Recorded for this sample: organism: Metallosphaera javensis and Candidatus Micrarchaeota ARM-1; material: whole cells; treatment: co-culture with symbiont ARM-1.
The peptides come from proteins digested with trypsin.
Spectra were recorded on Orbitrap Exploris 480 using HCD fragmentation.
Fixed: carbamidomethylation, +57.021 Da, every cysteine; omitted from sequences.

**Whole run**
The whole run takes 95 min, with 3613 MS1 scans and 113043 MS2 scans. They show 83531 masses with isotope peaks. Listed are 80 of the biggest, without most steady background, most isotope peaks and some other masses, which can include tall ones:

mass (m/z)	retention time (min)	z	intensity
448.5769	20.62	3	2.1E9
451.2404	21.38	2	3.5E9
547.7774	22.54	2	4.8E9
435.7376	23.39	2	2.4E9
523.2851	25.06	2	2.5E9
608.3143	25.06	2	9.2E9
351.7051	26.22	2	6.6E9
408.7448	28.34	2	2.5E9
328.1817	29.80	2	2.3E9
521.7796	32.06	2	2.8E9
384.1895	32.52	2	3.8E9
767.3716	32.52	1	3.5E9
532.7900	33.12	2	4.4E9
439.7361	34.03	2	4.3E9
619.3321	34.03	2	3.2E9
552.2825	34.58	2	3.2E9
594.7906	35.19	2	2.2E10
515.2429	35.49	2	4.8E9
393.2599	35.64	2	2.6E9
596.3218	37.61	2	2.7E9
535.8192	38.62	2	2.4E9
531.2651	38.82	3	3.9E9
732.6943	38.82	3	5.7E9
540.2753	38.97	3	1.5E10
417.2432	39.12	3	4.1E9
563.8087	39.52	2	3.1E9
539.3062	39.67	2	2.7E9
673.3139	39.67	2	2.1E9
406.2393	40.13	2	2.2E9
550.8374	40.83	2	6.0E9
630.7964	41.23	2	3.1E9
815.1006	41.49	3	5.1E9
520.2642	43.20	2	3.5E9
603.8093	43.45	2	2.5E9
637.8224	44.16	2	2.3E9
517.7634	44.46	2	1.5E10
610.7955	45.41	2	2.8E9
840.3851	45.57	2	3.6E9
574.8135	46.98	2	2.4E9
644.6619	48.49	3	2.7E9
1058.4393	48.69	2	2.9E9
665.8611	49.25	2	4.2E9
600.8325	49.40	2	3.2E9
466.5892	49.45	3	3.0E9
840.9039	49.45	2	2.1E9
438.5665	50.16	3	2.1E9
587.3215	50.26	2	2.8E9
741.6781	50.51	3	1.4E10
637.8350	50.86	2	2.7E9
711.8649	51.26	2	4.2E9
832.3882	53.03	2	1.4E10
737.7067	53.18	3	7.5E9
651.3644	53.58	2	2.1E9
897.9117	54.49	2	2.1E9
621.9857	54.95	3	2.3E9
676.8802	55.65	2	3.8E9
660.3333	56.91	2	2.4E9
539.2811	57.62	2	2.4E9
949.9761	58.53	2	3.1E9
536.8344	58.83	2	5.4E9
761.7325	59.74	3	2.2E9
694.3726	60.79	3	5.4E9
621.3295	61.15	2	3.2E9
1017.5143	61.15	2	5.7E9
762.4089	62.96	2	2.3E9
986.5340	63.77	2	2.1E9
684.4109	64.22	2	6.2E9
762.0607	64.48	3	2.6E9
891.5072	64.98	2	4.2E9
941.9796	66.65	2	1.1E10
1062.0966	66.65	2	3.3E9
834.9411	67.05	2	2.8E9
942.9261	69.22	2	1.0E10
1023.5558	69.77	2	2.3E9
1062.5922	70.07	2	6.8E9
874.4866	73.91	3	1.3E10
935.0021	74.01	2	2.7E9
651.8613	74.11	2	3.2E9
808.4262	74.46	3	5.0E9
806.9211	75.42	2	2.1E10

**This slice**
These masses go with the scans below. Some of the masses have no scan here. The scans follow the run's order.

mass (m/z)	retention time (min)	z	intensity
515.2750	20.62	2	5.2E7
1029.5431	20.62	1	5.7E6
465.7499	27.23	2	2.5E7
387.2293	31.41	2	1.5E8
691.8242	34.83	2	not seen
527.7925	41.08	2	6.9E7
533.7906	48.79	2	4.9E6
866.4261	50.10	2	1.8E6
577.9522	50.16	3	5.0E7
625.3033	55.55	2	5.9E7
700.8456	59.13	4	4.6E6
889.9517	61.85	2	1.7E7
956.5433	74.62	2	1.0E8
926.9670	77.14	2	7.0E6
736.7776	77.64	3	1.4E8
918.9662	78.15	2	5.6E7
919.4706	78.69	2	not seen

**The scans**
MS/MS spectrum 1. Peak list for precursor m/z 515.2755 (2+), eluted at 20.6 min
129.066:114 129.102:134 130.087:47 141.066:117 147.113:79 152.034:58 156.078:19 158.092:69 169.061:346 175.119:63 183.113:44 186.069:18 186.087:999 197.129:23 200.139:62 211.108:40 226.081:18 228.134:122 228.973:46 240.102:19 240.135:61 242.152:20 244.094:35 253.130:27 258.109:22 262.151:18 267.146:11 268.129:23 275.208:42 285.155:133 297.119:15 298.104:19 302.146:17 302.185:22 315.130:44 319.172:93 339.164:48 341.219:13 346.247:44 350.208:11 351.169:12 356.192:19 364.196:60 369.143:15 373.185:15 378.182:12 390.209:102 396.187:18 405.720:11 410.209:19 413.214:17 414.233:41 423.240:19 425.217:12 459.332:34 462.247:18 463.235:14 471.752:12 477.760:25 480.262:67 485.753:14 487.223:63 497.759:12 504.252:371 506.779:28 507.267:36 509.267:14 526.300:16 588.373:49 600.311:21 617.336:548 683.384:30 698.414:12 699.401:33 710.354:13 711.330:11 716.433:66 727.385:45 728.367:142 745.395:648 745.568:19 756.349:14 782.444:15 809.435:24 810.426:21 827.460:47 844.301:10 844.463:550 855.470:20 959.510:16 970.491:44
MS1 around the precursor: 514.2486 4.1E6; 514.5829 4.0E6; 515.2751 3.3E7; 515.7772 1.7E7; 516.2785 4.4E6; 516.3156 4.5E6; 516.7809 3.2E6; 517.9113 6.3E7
Candidates:
- GQVQLNAGSR (confidence 0.99)
Fragment assignments: 175.119 y1, 262.151 y2, 319.172 y3, 390.209 y4, 504.252 y5, 617.336 y6, 745.395 y7, 844.463 y8, 186.087 b2, 285.155 b3, 413.214 b4, 526.300 b5, 302.146 y3-NH3, 373.185 y4-NH3, 487.223 y5-NH3, 600.311 y6-NH3, 727.385 y7-H2O, 728.367 y7-NH3, 364.196 y7-H2O++, 477.760 y9-H2O++, 169.061 b2-NH3, 267.146 b3-H2O, 268.129 b3-NH3, 396.187 b4-NH3, 509.267 b5-NH3, 158.092 a2, 129.066 internal-AG, 200.139 internal-QV-CO, 228.134 internal-QV, 341.219 internal-VQL, 356.192 internal-QVQ

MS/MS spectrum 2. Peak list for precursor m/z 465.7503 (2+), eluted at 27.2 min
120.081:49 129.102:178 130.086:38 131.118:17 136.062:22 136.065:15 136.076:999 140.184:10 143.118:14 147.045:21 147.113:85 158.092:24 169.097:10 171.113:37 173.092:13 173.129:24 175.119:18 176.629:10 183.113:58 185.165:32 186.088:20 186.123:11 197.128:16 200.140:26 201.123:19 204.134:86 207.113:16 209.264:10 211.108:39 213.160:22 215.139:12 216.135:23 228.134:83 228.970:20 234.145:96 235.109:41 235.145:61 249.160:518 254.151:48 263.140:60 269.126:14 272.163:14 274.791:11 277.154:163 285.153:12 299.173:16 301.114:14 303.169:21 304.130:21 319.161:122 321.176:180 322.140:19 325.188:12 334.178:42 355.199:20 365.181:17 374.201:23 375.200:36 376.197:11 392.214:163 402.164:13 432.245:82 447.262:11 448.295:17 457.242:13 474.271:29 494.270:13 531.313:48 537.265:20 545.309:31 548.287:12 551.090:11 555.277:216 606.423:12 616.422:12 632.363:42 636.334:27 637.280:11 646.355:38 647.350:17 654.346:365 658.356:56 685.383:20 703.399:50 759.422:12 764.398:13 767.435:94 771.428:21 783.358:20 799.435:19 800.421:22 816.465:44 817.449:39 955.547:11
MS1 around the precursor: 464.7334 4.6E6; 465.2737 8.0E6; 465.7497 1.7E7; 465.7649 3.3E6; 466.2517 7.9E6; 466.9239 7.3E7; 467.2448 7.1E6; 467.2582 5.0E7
Candidates:
- YLVYASSK (confidence 0.99)
Fragment assignments: 147.113 y1, 234.145 y2, 321.176 y3, 392.214 y4, 555.277 y5, 654.346 y6, 767.435 y7, 277.154 b2, 129.102 y1-H2O, 130.086 y1-NH3, 216.135 y2-H2O, 303.169 y3-H2O, 374.201 y4-H2O, 537.265 y5-H2O, 636.334 y6-H2O, 319.161 y6-NH3++, 249.160 a2, 457.242 parent-NH3++, 185.165 internal-LV-CO, 207.113 internal-YA-CO, 213.160 internal-LV, 235.109 internal-YA, 235.145 internal-VY-CO, 263.140 internal-VY, 304.130 internal-YAS-H2O, 322.140 internal-YAS, 334.178 internal-VYA, 447.262 internal-LVYA, 136.076 immonium Y

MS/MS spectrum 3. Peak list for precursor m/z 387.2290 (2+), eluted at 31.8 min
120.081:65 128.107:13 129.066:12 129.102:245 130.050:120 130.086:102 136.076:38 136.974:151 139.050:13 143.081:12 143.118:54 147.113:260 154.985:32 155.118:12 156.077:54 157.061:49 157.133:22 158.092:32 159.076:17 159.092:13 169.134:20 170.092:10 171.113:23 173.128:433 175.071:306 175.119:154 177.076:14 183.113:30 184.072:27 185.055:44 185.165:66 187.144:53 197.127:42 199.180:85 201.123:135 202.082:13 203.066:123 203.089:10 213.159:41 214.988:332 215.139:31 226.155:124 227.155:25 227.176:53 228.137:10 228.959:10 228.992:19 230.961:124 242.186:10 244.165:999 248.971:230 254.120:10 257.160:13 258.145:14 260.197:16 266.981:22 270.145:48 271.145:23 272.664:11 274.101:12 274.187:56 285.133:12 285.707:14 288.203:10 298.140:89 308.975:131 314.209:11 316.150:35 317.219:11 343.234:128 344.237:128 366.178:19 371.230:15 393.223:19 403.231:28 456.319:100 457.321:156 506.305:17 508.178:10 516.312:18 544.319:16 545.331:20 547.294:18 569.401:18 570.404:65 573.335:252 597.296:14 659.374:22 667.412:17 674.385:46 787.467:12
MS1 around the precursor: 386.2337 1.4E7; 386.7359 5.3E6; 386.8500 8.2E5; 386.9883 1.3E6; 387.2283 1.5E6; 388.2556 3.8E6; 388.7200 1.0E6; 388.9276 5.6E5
Candidates: unknown

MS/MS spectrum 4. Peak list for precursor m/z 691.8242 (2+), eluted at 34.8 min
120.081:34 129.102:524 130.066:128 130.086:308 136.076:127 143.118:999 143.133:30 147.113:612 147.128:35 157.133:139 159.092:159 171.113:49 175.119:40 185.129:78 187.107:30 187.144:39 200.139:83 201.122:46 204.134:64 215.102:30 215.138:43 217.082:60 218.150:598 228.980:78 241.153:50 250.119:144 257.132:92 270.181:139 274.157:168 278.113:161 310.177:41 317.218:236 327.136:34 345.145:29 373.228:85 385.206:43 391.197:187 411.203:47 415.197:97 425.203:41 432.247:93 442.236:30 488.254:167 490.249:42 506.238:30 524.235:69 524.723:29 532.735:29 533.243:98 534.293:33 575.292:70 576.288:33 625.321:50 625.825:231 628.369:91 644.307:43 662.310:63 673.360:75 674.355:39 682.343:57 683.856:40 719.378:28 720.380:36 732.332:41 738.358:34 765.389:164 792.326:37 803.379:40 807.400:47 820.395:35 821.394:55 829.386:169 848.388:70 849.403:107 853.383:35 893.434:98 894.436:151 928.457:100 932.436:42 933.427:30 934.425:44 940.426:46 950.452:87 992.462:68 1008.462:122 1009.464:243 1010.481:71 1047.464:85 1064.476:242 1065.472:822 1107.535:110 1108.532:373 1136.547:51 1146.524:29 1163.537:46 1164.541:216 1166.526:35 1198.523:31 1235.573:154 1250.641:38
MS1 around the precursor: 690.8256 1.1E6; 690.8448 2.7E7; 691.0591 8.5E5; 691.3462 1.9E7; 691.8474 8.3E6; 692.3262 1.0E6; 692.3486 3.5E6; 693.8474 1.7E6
Candidates:
- NYIYPPEPSM[Oxidation]R (confidence 0.60)
Fragment assignments: 175.119 y1, 506.238 y4, 732.332 y6, 829.386 y7, 415.197 y7++, 278.113 b2, 391.197 b3, 442.236 y4-CH4SO, 765.389 y7-CH4SO, 928.457 y8-CH4SO, 250.119 a2, 136.076 immonium Y
Probably co-isolated: MKVDSTWTDVAK (2+), giving 147.113 y1, 218.150 y2, 317.218 y3, 432.247 y4, 1064.476 b9, 1163.537 b10

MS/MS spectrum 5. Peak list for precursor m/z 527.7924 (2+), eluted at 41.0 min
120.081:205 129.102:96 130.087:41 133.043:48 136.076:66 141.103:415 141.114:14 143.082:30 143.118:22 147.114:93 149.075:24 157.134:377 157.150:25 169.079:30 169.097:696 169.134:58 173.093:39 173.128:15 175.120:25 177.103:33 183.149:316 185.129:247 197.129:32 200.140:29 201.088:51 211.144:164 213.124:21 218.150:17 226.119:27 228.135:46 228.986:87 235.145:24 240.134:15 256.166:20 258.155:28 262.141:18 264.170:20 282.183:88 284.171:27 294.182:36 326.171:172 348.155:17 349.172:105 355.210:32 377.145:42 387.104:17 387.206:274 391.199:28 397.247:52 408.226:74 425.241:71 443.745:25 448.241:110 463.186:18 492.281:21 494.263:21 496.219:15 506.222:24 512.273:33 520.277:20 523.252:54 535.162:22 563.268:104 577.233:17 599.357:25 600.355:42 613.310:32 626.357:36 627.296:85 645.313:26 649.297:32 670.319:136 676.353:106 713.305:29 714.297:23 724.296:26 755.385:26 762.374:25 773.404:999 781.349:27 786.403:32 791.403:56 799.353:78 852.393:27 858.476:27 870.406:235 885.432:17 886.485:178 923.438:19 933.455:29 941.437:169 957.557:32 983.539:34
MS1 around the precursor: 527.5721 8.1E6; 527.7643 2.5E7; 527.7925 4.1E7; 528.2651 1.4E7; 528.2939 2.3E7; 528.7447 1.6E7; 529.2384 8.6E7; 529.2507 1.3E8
Candidates:
- APLPLDVSDK (confidence 0.99)
Fragment assignments: 147.114 y1, 262.141 y2, 349.172 y3, 448.241 y4, 563.268 y5, 676.353 y6, 773.404 y7, 387.206 y7++, 886.485 y8, 443.745 y8++, 983.539 y9, 492.281 y9++, 169.097 b2, 282.183 b3, 129.102 y1-H2O, 130.087 y1-NH3, 755.385 y7-H2O, 264.170 b3-H2O, 141.103 a2, 183.149 internal-PL-CO, 211.144 internal-PL, 326.171 internal-PLD, 425.241 internal-PLDV, 512.273 internal-PLDVS, 627.296 internal-PLDVSD

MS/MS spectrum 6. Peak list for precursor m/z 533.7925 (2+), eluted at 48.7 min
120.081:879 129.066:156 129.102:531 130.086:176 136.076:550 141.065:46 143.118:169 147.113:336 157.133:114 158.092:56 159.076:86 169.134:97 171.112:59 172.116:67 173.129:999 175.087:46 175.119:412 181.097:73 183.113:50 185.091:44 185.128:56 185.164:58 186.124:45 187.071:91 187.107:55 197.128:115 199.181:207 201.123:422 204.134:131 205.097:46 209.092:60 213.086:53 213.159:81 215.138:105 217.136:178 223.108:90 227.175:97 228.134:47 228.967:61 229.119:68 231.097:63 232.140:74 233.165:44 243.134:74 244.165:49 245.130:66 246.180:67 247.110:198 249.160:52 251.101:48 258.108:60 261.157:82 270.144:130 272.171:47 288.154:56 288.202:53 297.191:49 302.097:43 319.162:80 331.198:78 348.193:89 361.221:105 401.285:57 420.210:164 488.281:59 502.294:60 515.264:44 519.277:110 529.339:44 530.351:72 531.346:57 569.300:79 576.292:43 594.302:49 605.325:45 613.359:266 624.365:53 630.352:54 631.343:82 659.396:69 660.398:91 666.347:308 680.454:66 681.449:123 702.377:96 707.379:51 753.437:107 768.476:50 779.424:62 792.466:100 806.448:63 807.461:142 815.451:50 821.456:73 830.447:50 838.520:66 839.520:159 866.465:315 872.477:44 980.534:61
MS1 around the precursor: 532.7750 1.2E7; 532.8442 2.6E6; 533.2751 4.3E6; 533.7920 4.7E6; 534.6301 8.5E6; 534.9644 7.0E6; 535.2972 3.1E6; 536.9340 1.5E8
Candidates:
- SLSIFVTDGK (confidence 0.99)
Fragment assignments: 147.113 y1, 204.134 y2, 319.162 y3, 420.210 y4, 519.277 y5, 666.347 y6, 779.424 y7, 866.465 y8, 201.123 b2, 288.154 b3, 129.102 y1-H2O, 130.086 y1-NH3, 186.124 y2-H2O, 187.107 y2-NH3, 183.113 b2-H2O, 270.144 b3-H2O, 173.129 a2, 348.193 internal-SIF, 120.081 immonium F

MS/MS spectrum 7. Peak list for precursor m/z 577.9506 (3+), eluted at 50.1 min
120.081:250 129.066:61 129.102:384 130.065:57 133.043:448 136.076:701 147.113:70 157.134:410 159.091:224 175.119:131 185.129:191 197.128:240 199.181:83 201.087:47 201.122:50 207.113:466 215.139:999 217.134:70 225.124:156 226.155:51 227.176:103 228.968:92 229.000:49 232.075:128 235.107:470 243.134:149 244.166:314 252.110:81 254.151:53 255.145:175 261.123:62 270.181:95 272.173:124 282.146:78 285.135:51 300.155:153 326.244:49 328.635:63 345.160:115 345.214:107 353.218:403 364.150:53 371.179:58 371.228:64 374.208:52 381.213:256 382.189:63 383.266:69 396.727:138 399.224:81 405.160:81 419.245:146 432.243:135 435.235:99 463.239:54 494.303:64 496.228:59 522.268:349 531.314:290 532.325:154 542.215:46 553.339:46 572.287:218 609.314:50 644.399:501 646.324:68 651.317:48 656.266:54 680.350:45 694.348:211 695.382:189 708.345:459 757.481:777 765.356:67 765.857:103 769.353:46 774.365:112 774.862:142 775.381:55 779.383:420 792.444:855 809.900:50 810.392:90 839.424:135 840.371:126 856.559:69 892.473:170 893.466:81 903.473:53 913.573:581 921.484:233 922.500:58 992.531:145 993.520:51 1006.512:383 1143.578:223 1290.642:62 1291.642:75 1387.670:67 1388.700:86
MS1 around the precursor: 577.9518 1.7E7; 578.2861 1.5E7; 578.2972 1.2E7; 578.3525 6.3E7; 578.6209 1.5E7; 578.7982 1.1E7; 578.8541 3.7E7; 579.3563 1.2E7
Candidates:
- IACPFHNIAWSYPR (confidence 0.99)
Fragment assignments: 175.119 y1, 272.173 y2, 435.235 y3, 522.268 y4, 708.345 y5, 779.383 y6, 892.473 y7, 1006.512 y8, 1143.578 y9, 572.287 y9++, 1290.642 y10, 694.348 y11++, 463.239 y11+++, 774.365 y12++, 185.129 b2, 345.160 b3, 255.145 y2-NH3, 765.356 y12-H2O++, 765.857 y12-NH3++, 157.134 a2, 382.189 internal-PFH, 405.160 internal-CPF, 496.228 internal-PFHN, 542.215 internal-CPFH, 609.314 internal-PFHNI, 680.350 internal-PFHNIA, 120.081 immonium F, 133.043 immonium C(cam), 136.076 immonium Y, 159.091 immonium W, 774.862 y12++ 13C, 1291.642 y10 13C
Probably co-isolated: EIGVIIVSTPK (2+), giving 147.113 y1, 243.134 b2, 244.166 y2, 300.155 b3, 345.214 y3, 399.224 b4, 432.243 y4, 531.314 y5, 644.399 y6, 757.481 y7, 913.573 y9

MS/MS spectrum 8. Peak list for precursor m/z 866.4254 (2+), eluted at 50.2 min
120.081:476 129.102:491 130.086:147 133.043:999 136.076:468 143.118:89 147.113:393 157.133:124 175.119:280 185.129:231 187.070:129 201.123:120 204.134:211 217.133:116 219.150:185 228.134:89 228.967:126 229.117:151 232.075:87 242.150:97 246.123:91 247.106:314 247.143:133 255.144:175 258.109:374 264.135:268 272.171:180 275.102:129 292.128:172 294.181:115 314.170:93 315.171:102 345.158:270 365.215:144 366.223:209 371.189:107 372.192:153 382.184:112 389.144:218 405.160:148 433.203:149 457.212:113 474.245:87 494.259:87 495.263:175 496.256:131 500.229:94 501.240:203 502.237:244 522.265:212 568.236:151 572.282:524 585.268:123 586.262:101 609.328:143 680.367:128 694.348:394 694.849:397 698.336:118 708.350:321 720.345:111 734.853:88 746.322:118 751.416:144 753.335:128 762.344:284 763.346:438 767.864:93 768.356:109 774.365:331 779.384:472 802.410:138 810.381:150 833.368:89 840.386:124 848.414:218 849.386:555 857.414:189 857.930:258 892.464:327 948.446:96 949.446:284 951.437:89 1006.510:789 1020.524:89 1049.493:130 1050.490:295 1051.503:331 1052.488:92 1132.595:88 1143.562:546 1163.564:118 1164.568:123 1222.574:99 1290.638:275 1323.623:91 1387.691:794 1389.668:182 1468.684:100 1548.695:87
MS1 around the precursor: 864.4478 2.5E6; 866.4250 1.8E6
The same neutral mass as scan 7, at another charge and at about the same time. The peaks in common include that scan's y6, y7, y8, y9, y9++, y10, y11++ and y12++.
Candidates:
- IACPFHNIAWSYPR (confidence 0.99)
Fragment assignments: 175.119 y1, 272.171 y2, 522.265 y4, 708.350 y5, 779.384 y6, 892.464 y7, 1006.510 y8, 1143.562 y9, 572.282 y9++, 1290.638 y10, 1387.691 y11, 694.348 y11++, 774.365 y12++, 185.129 b2, 345.158 b3, 840.386 b7, 255.144 y2-NH3, 157.133 a2, 857.414 parent-H2O++, 382.184 internal-PFH, 405.160 internal-CPF, 120.081 immonium F, 133.043 immonium C(cam), 136.076 immonium Y, 694.849 y11++ 13C

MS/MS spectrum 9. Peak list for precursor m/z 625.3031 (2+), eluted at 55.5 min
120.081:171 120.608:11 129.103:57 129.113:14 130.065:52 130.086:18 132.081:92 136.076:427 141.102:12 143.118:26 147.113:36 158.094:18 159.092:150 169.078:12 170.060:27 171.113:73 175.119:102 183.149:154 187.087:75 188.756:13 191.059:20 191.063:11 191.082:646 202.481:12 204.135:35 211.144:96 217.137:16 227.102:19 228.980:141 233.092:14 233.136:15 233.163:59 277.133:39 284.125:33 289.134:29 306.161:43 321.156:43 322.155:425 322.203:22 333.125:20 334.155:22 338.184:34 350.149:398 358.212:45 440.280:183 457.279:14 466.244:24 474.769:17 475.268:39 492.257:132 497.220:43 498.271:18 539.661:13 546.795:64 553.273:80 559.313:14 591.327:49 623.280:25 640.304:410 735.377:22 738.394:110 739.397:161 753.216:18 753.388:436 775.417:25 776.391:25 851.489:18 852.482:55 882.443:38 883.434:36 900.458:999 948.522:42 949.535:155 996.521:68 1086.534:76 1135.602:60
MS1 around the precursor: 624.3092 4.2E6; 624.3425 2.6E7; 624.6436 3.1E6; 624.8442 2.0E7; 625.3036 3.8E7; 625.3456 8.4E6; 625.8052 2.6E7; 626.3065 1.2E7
Candidates:
- YWFLSSQYR (confidence 0.99)
Fragment assignments: 175.119 y1, 338.184 y2, 466.244 y3, 553.273 y4, 640.304 y5, 753.388 y6, 900.458 y7, 1086.534 y8, 350.149 b2, 497.220 b3, 158.094 y1-NH3, 321.156 y2-NH3, 623.280 y5-NH3, 735.377 y6-H2O, 882.443 y7-H2O, 883.434 y7-NH3, 322.155 a2, 306.161 internal-WF-CO, 334.155 internal-WF, 120.081 immonium F, 129.113 immonium R, 136.076 immonium Y, 159.092 immonium W

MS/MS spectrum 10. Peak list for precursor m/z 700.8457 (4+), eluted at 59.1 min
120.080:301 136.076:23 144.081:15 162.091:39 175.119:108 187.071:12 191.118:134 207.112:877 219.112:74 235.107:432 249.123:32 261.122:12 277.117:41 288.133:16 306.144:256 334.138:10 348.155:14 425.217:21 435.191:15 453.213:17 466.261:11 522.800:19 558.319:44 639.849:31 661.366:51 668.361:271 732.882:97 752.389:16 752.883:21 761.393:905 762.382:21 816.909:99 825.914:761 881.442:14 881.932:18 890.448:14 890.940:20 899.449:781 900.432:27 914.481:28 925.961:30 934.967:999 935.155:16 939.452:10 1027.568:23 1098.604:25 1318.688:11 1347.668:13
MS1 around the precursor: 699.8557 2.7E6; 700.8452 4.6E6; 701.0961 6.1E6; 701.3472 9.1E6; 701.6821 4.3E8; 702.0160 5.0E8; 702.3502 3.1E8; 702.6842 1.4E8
Candidates: unidentified

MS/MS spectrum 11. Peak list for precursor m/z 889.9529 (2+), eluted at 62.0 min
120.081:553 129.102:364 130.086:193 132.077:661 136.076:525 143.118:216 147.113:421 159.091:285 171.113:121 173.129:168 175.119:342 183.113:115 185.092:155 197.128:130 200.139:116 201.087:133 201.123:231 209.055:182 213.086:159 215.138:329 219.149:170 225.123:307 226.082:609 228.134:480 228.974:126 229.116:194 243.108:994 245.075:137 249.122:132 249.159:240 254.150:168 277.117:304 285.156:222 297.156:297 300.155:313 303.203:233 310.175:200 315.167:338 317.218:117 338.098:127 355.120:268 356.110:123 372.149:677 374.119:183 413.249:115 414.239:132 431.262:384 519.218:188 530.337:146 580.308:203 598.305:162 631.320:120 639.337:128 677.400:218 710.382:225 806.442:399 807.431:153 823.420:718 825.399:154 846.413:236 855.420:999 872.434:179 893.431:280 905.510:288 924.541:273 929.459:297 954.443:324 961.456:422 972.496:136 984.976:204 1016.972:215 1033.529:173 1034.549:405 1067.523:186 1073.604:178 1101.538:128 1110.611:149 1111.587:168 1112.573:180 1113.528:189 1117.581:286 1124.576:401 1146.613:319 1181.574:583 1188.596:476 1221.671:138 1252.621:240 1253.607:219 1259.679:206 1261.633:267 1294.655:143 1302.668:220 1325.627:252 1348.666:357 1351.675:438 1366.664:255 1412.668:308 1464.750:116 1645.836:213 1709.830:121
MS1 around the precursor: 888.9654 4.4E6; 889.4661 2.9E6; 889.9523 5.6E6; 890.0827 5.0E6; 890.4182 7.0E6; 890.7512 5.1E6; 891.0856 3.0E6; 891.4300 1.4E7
Candidates:
- ELGLNAM[Oxidation]EVEFVQGVK (confidence 0.99)
Fragment assignments: 147.113 y1, 303.203 y3, 431.262 y4, 530.337 y5, 677.400 y6, 806.442 y7, 905.510 y8, 1034.549 y9, 1181.574 y10, 1252.621 y11, 1366.664 y12, 300.155 b3, 1348.666 b12, 129.102 y1-H2O, 130.086 y1-NH3, 413.249 y4-H2O, 414.239 y4-NH3, 1302.668 y12-CH4SO, 225.123 b2-H2O, 580.308 b6-H2O, 215.138 a2, 285.156 internal-GLN, 120.081 immonium F

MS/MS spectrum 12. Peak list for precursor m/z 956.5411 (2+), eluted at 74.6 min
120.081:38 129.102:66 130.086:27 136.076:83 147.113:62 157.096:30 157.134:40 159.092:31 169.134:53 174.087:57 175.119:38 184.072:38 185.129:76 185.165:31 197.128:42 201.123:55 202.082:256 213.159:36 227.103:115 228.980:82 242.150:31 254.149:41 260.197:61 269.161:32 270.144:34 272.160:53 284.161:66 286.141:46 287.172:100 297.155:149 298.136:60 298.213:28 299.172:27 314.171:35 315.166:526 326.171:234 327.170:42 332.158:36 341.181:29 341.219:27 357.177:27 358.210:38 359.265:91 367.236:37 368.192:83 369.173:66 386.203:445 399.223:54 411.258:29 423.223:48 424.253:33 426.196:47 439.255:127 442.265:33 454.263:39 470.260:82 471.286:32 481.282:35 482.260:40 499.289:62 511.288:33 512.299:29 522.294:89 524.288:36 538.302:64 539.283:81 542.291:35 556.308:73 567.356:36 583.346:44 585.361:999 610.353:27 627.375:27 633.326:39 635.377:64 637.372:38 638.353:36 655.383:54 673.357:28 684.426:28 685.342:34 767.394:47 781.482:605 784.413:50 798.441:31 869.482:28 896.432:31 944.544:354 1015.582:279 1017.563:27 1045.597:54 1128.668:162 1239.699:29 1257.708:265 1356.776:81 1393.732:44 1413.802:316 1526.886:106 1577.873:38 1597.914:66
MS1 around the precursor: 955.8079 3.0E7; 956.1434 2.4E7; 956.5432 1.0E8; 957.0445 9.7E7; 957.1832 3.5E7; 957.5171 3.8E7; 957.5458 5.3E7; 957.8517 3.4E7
Candidates:
- NSLALGVEIAYPVPEVLK (confidence 0.99)
Fragment assignments: 147.113 y1, 260.197 y2, 359.265 y3, 585.361 y5, 684.426 y6, 781.482 y7, 944.544 y8, 1015.582 y9, 1128.668 y10, 1257.708 y11, 1356.776 y12, 1413.802 y13, 1526.886 y14, 1597.914 y15, 202.082 b2, 315.166 b3, 386.203 b4, 499.289 b5, 556.308 b6, 655.383 b7, 784.413 b8, 129.102 y1-H2O, 130.086 y1-NH3, 471.286 y4-NH3, 1239.699 y11-H2O, 184.072 b2-H2O, 297.155 b3-H2O, 298.136 b3-NH3, 368.192 b4-H2O, 369.173 b4-NH3, 481.282 b5-H2O, 482.260 b5-NH3, 538.302 b6-H2O, 539.283 b6-NH3, 637.372 b7-H2O, 638.353 b7-NH3, 767.394 b8-NH3, 174.087 a2, 287.172 a3, 358.210 a4, 157.096 internal-GV, 157.134 internal-LA-CO, 169.134 internal-PV-CO, 185.129 internal-LA, 185.165 internal-VL-CO, 197.128 internal-PV, 201.123 internal-SL, 213.159 internal-VL, 227.103 internal-PE, 242.150 internal-ALG, 254.149 internal-SLA-H2O, 272.160 internal-SLA, 286.141 internal-GVE, 298.213 internal-LAL, 314.171 internal-EIA, 326.171 internal-VPE, 332.158 internal-AYP, 341.219 internal-ALGV, 399.223 internal-LGVE, 423.223 internal-PVPE, 439.255 internal-PEVL, 522.294 internal-PVPEV, 635.377 internal-PVPEVL, 136.076 immonium Y

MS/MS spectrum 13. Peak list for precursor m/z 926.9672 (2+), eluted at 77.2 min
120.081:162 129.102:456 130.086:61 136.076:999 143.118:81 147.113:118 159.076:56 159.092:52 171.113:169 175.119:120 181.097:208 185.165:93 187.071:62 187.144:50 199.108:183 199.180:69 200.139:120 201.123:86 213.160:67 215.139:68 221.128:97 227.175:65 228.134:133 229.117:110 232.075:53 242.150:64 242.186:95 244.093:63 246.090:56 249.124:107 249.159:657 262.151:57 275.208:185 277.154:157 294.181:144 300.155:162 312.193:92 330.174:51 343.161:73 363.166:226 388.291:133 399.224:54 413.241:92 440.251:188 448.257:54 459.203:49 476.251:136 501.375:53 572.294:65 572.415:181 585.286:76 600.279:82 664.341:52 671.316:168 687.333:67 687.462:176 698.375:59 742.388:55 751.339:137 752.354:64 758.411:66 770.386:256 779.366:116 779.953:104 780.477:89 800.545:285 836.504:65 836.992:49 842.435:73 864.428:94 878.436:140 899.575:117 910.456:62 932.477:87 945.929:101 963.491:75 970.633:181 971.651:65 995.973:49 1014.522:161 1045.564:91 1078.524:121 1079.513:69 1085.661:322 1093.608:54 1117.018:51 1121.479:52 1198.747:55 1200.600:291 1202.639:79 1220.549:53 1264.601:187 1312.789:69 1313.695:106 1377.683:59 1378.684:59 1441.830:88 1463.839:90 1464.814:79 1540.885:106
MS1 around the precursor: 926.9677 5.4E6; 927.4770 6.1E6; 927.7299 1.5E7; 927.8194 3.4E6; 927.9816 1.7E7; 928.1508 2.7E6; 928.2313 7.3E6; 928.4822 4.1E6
Candidates:
- TFNLLWDVIGSEVGM[Oxidation]R (confidence 0.90)
Fragment assignments: 175.119 y1, 751.339 y7, 864.428 y8, 963.491 y9, 1078.524 y10, 1264.601 y11, 1377.683 y12, 249.124 b2, 363.166 b3, 476.251 b4, 1014.522 y10-CH4SO, 1200.600 y11-CH4SO, 1313.695 y12-CH4SO, 221.128 a2, 448.257 a4, 120.081 immonium F, 159.092 immonium W, 1378.684 y12 13C

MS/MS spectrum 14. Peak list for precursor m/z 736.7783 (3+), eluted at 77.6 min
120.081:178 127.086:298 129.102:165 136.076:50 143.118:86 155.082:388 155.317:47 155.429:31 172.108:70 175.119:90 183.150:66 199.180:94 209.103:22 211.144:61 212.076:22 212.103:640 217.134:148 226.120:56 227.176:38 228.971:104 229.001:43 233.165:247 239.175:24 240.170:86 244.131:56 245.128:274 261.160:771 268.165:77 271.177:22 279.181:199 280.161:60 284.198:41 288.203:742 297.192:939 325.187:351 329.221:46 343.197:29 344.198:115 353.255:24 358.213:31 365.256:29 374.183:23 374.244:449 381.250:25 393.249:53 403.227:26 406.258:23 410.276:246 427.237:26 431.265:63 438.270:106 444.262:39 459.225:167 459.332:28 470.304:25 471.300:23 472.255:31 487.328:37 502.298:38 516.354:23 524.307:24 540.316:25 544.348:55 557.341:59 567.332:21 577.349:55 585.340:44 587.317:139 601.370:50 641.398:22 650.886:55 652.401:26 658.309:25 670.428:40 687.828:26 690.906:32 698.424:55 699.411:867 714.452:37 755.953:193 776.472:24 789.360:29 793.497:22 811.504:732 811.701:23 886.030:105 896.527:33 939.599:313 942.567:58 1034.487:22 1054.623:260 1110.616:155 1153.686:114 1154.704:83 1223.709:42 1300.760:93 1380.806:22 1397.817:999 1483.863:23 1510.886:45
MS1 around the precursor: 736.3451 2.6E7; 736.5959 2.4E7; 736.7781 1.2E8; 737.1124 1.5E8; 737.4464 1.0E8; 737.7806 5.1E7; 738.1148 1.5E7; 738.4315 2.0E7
Candidates:
- GPGIIFLIPFVDKPIVVDLR (confidence 0.99)
Fragment assignments: 175.119 y1, 288.203 y2, 403.227 y3, 502.298 y4, 601.370 y5, 714.452 y6, 406.258 y7++, 939.599 y8, 470.304 y8++, 1054.623 y9, 1153.686 y10, 577.349 y10++, 1300.760 y11, 650.886 y11++, 1510.886 y13, 755.953 y13++, 886.030 y15++, 942.567 y16++, 155.082 b2, 212.103 b3, 325.187 b4, 438.270 b5, 585.340 b6, 698.424 b7, 811.504 b8, 1154.704 b11, 1397.817 b13, 699.411 b13++, 271.177 y2-NH3, 567.332 b6-H2O, 793.497 b8-H2O, 1380.806 b13-NH3, 690.906 b13-NH3++, 127.086 a2, 297.192 a4, 410.276 a5, 557.341 a6, 670.428 a7, 183.150 internal-IP-CO, 199.180 internal-II-CO, 211.144 internal-IP, 217.134 internal-PF-CO, 227.176 internal-II, 233.165 internal-IF-CO, 244.131 internal-DK, 245.128 internal-PF, 261.160 internal-IF, 268.165 internal-PGI, 284.198 internal-GII, 343.197 internal-VDK, 344.198 internal-PFV, 358.213 internal-IPF, 374.244 internal-IIF, 381.250 internal-PGII, 431.265 internal-GIIF, 459.225 internal-PFVD, 487.328 internal-IIFL, 524.307 internal-PIVVD, 587.317 internal-PFVDK, 641.398 internal-PGIIFL, 120.081 immonium F

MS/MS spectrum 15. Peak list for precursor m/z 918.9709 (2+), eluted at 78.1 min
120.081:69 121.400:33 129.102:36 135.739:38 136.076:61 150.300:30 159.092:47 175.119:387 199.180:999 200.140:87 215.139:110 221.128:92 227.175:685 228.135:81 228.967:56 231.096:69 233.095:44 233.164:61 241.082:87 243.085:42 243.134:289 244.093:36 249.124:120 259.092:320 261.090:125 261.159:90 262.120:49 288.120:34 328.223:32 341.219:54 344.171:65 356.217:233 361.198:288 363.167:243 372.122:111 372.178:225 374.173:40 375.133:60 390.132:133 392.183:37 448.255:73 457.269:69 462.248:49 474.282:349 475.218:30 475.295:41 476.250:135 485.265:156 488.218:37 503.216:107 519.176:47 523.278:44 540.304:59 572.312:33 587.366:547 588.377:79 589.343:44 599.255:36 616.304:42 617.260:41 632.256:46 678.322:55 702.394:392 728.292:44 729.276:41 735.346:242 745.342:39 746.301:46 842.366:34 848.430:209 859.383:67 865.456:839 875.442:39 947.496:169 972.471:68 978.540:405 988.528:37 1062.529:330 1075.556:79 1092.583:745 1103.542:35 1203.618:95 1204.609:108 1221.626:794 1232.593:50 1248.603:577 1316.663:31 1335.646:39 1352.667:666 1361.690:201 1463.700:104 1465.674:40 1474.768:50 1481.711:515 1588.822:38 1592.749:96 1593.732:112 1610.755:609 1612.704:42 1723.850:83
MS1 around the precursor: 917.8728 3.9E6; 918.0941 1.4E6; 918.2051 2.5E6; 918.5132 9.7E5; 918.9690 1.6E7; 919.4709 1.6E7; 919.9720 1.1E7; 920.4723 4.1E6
Against scan 13, this peptide measures about 15.99 Da lighter. Shared peaks include that scan's b2, b3, b4 and y1. Moved by the same mass: scan 13's y7 to 735.346, y8 to 848.430, y9 to 947.496, y10 to 1062.529, y11 to 1248.603.
Candidates:
- TFNLLWDVIGSEVGMR (confidence 0.99)
Fragment assignments: 175.119 y1, 462.248 y4, 678.322 y6, 735.346 y7, 848.430 y8, 947.496 y9, 1062.529 y10, 1248.603 y11, 1361.690 y12, 1588.822 y14, 249.124 b2, 363.167 b3, 476.250 b4, 1474.768 b13, 572.312 b5-NH3, 972.471 b8-NH3, 221.128 a2, 448.255 a4, 341.219 internal-NLL, 120.081 immonium F, 159.092 immonium W

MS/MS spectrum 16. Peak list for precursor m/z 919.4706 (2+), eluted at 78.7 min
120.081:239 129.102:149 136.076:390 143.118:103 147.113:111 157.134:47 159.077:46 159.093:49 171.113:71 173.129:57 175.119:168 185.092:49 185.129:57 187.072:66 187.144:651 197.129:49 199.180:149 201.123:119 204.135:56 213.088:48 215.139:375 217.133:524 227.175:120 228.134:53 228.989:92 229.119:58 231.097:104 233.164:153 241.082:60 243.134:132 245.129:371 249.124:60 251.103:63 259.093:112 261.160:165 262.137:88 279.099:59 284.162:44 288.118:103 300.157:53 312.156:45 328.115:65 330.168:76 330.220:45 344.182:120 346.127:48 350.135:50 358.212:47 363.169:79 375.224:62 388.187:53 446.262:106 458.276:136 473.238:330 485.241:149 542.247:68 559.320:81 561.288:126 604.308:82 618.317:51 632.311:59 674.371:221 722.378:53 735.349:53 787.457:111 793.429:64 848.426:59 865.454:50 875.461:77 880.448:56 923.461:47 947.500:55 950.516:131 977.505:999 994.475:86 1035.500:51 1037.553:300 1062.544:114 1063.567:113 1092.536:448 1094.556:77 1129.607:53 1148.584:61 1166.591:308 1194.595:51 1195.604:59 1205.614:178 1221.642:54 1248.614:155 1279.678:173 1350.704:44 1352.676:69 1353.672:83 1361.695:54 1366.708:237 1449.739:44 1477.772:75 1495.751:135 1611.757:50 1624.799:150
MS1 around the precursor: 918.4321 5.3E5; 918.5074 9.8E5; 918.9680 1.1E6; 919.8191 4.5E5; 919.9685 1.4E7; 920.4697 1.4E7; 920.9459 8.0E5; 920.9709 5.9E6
Candidates:
- TFNLLWDVIGSEVGMR as its M+1 isotope (confidence 0.90)
Fragment assignments: 175.119 y1, 735.349 y7, 848.426 y8, 947.500 y9, 1062.544 y10, 1248.614 y11, 1361.695 y12, 249.124 b2, 363.169 b3, 120.081 immonium F, 159.093 immonium W

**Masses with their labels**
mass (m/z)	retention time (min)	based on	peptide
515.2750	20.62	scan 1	GQVQLNAGSR
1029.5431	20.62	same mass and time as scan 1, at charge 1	GQVQLNAGSR
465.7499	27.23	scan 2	YLVYASSK
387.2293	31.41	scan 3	no label
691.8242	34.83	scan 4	NYIYPPEPSM[Oxidation]R (uncertain)
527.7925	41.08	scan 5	APLPLDVSDK
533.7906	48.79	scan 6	SLSIFVTDGK
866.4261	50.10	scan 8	IACPFHNIAWSYPR
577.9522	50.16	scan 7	IACPFHNIAWSYPR
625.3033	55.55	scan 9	YWFLSSQYR
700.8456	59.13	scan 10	no label
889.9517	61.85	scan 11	ELGLNAM[Oxidation]EVEFVQGVK
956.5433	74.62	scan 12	NSLALGVEIAYPVPEVLK
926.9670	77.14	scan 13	TFNLLWDVIGSEVGM[Oxidation]R
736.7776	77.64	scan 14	GPGIIFLIPFVDKPIVVDLR
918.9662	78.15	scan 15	TFNLLWDVIGSEVGMR
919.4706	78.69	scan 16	TFNLLWDVIGSEVGMR as its M+1 isotope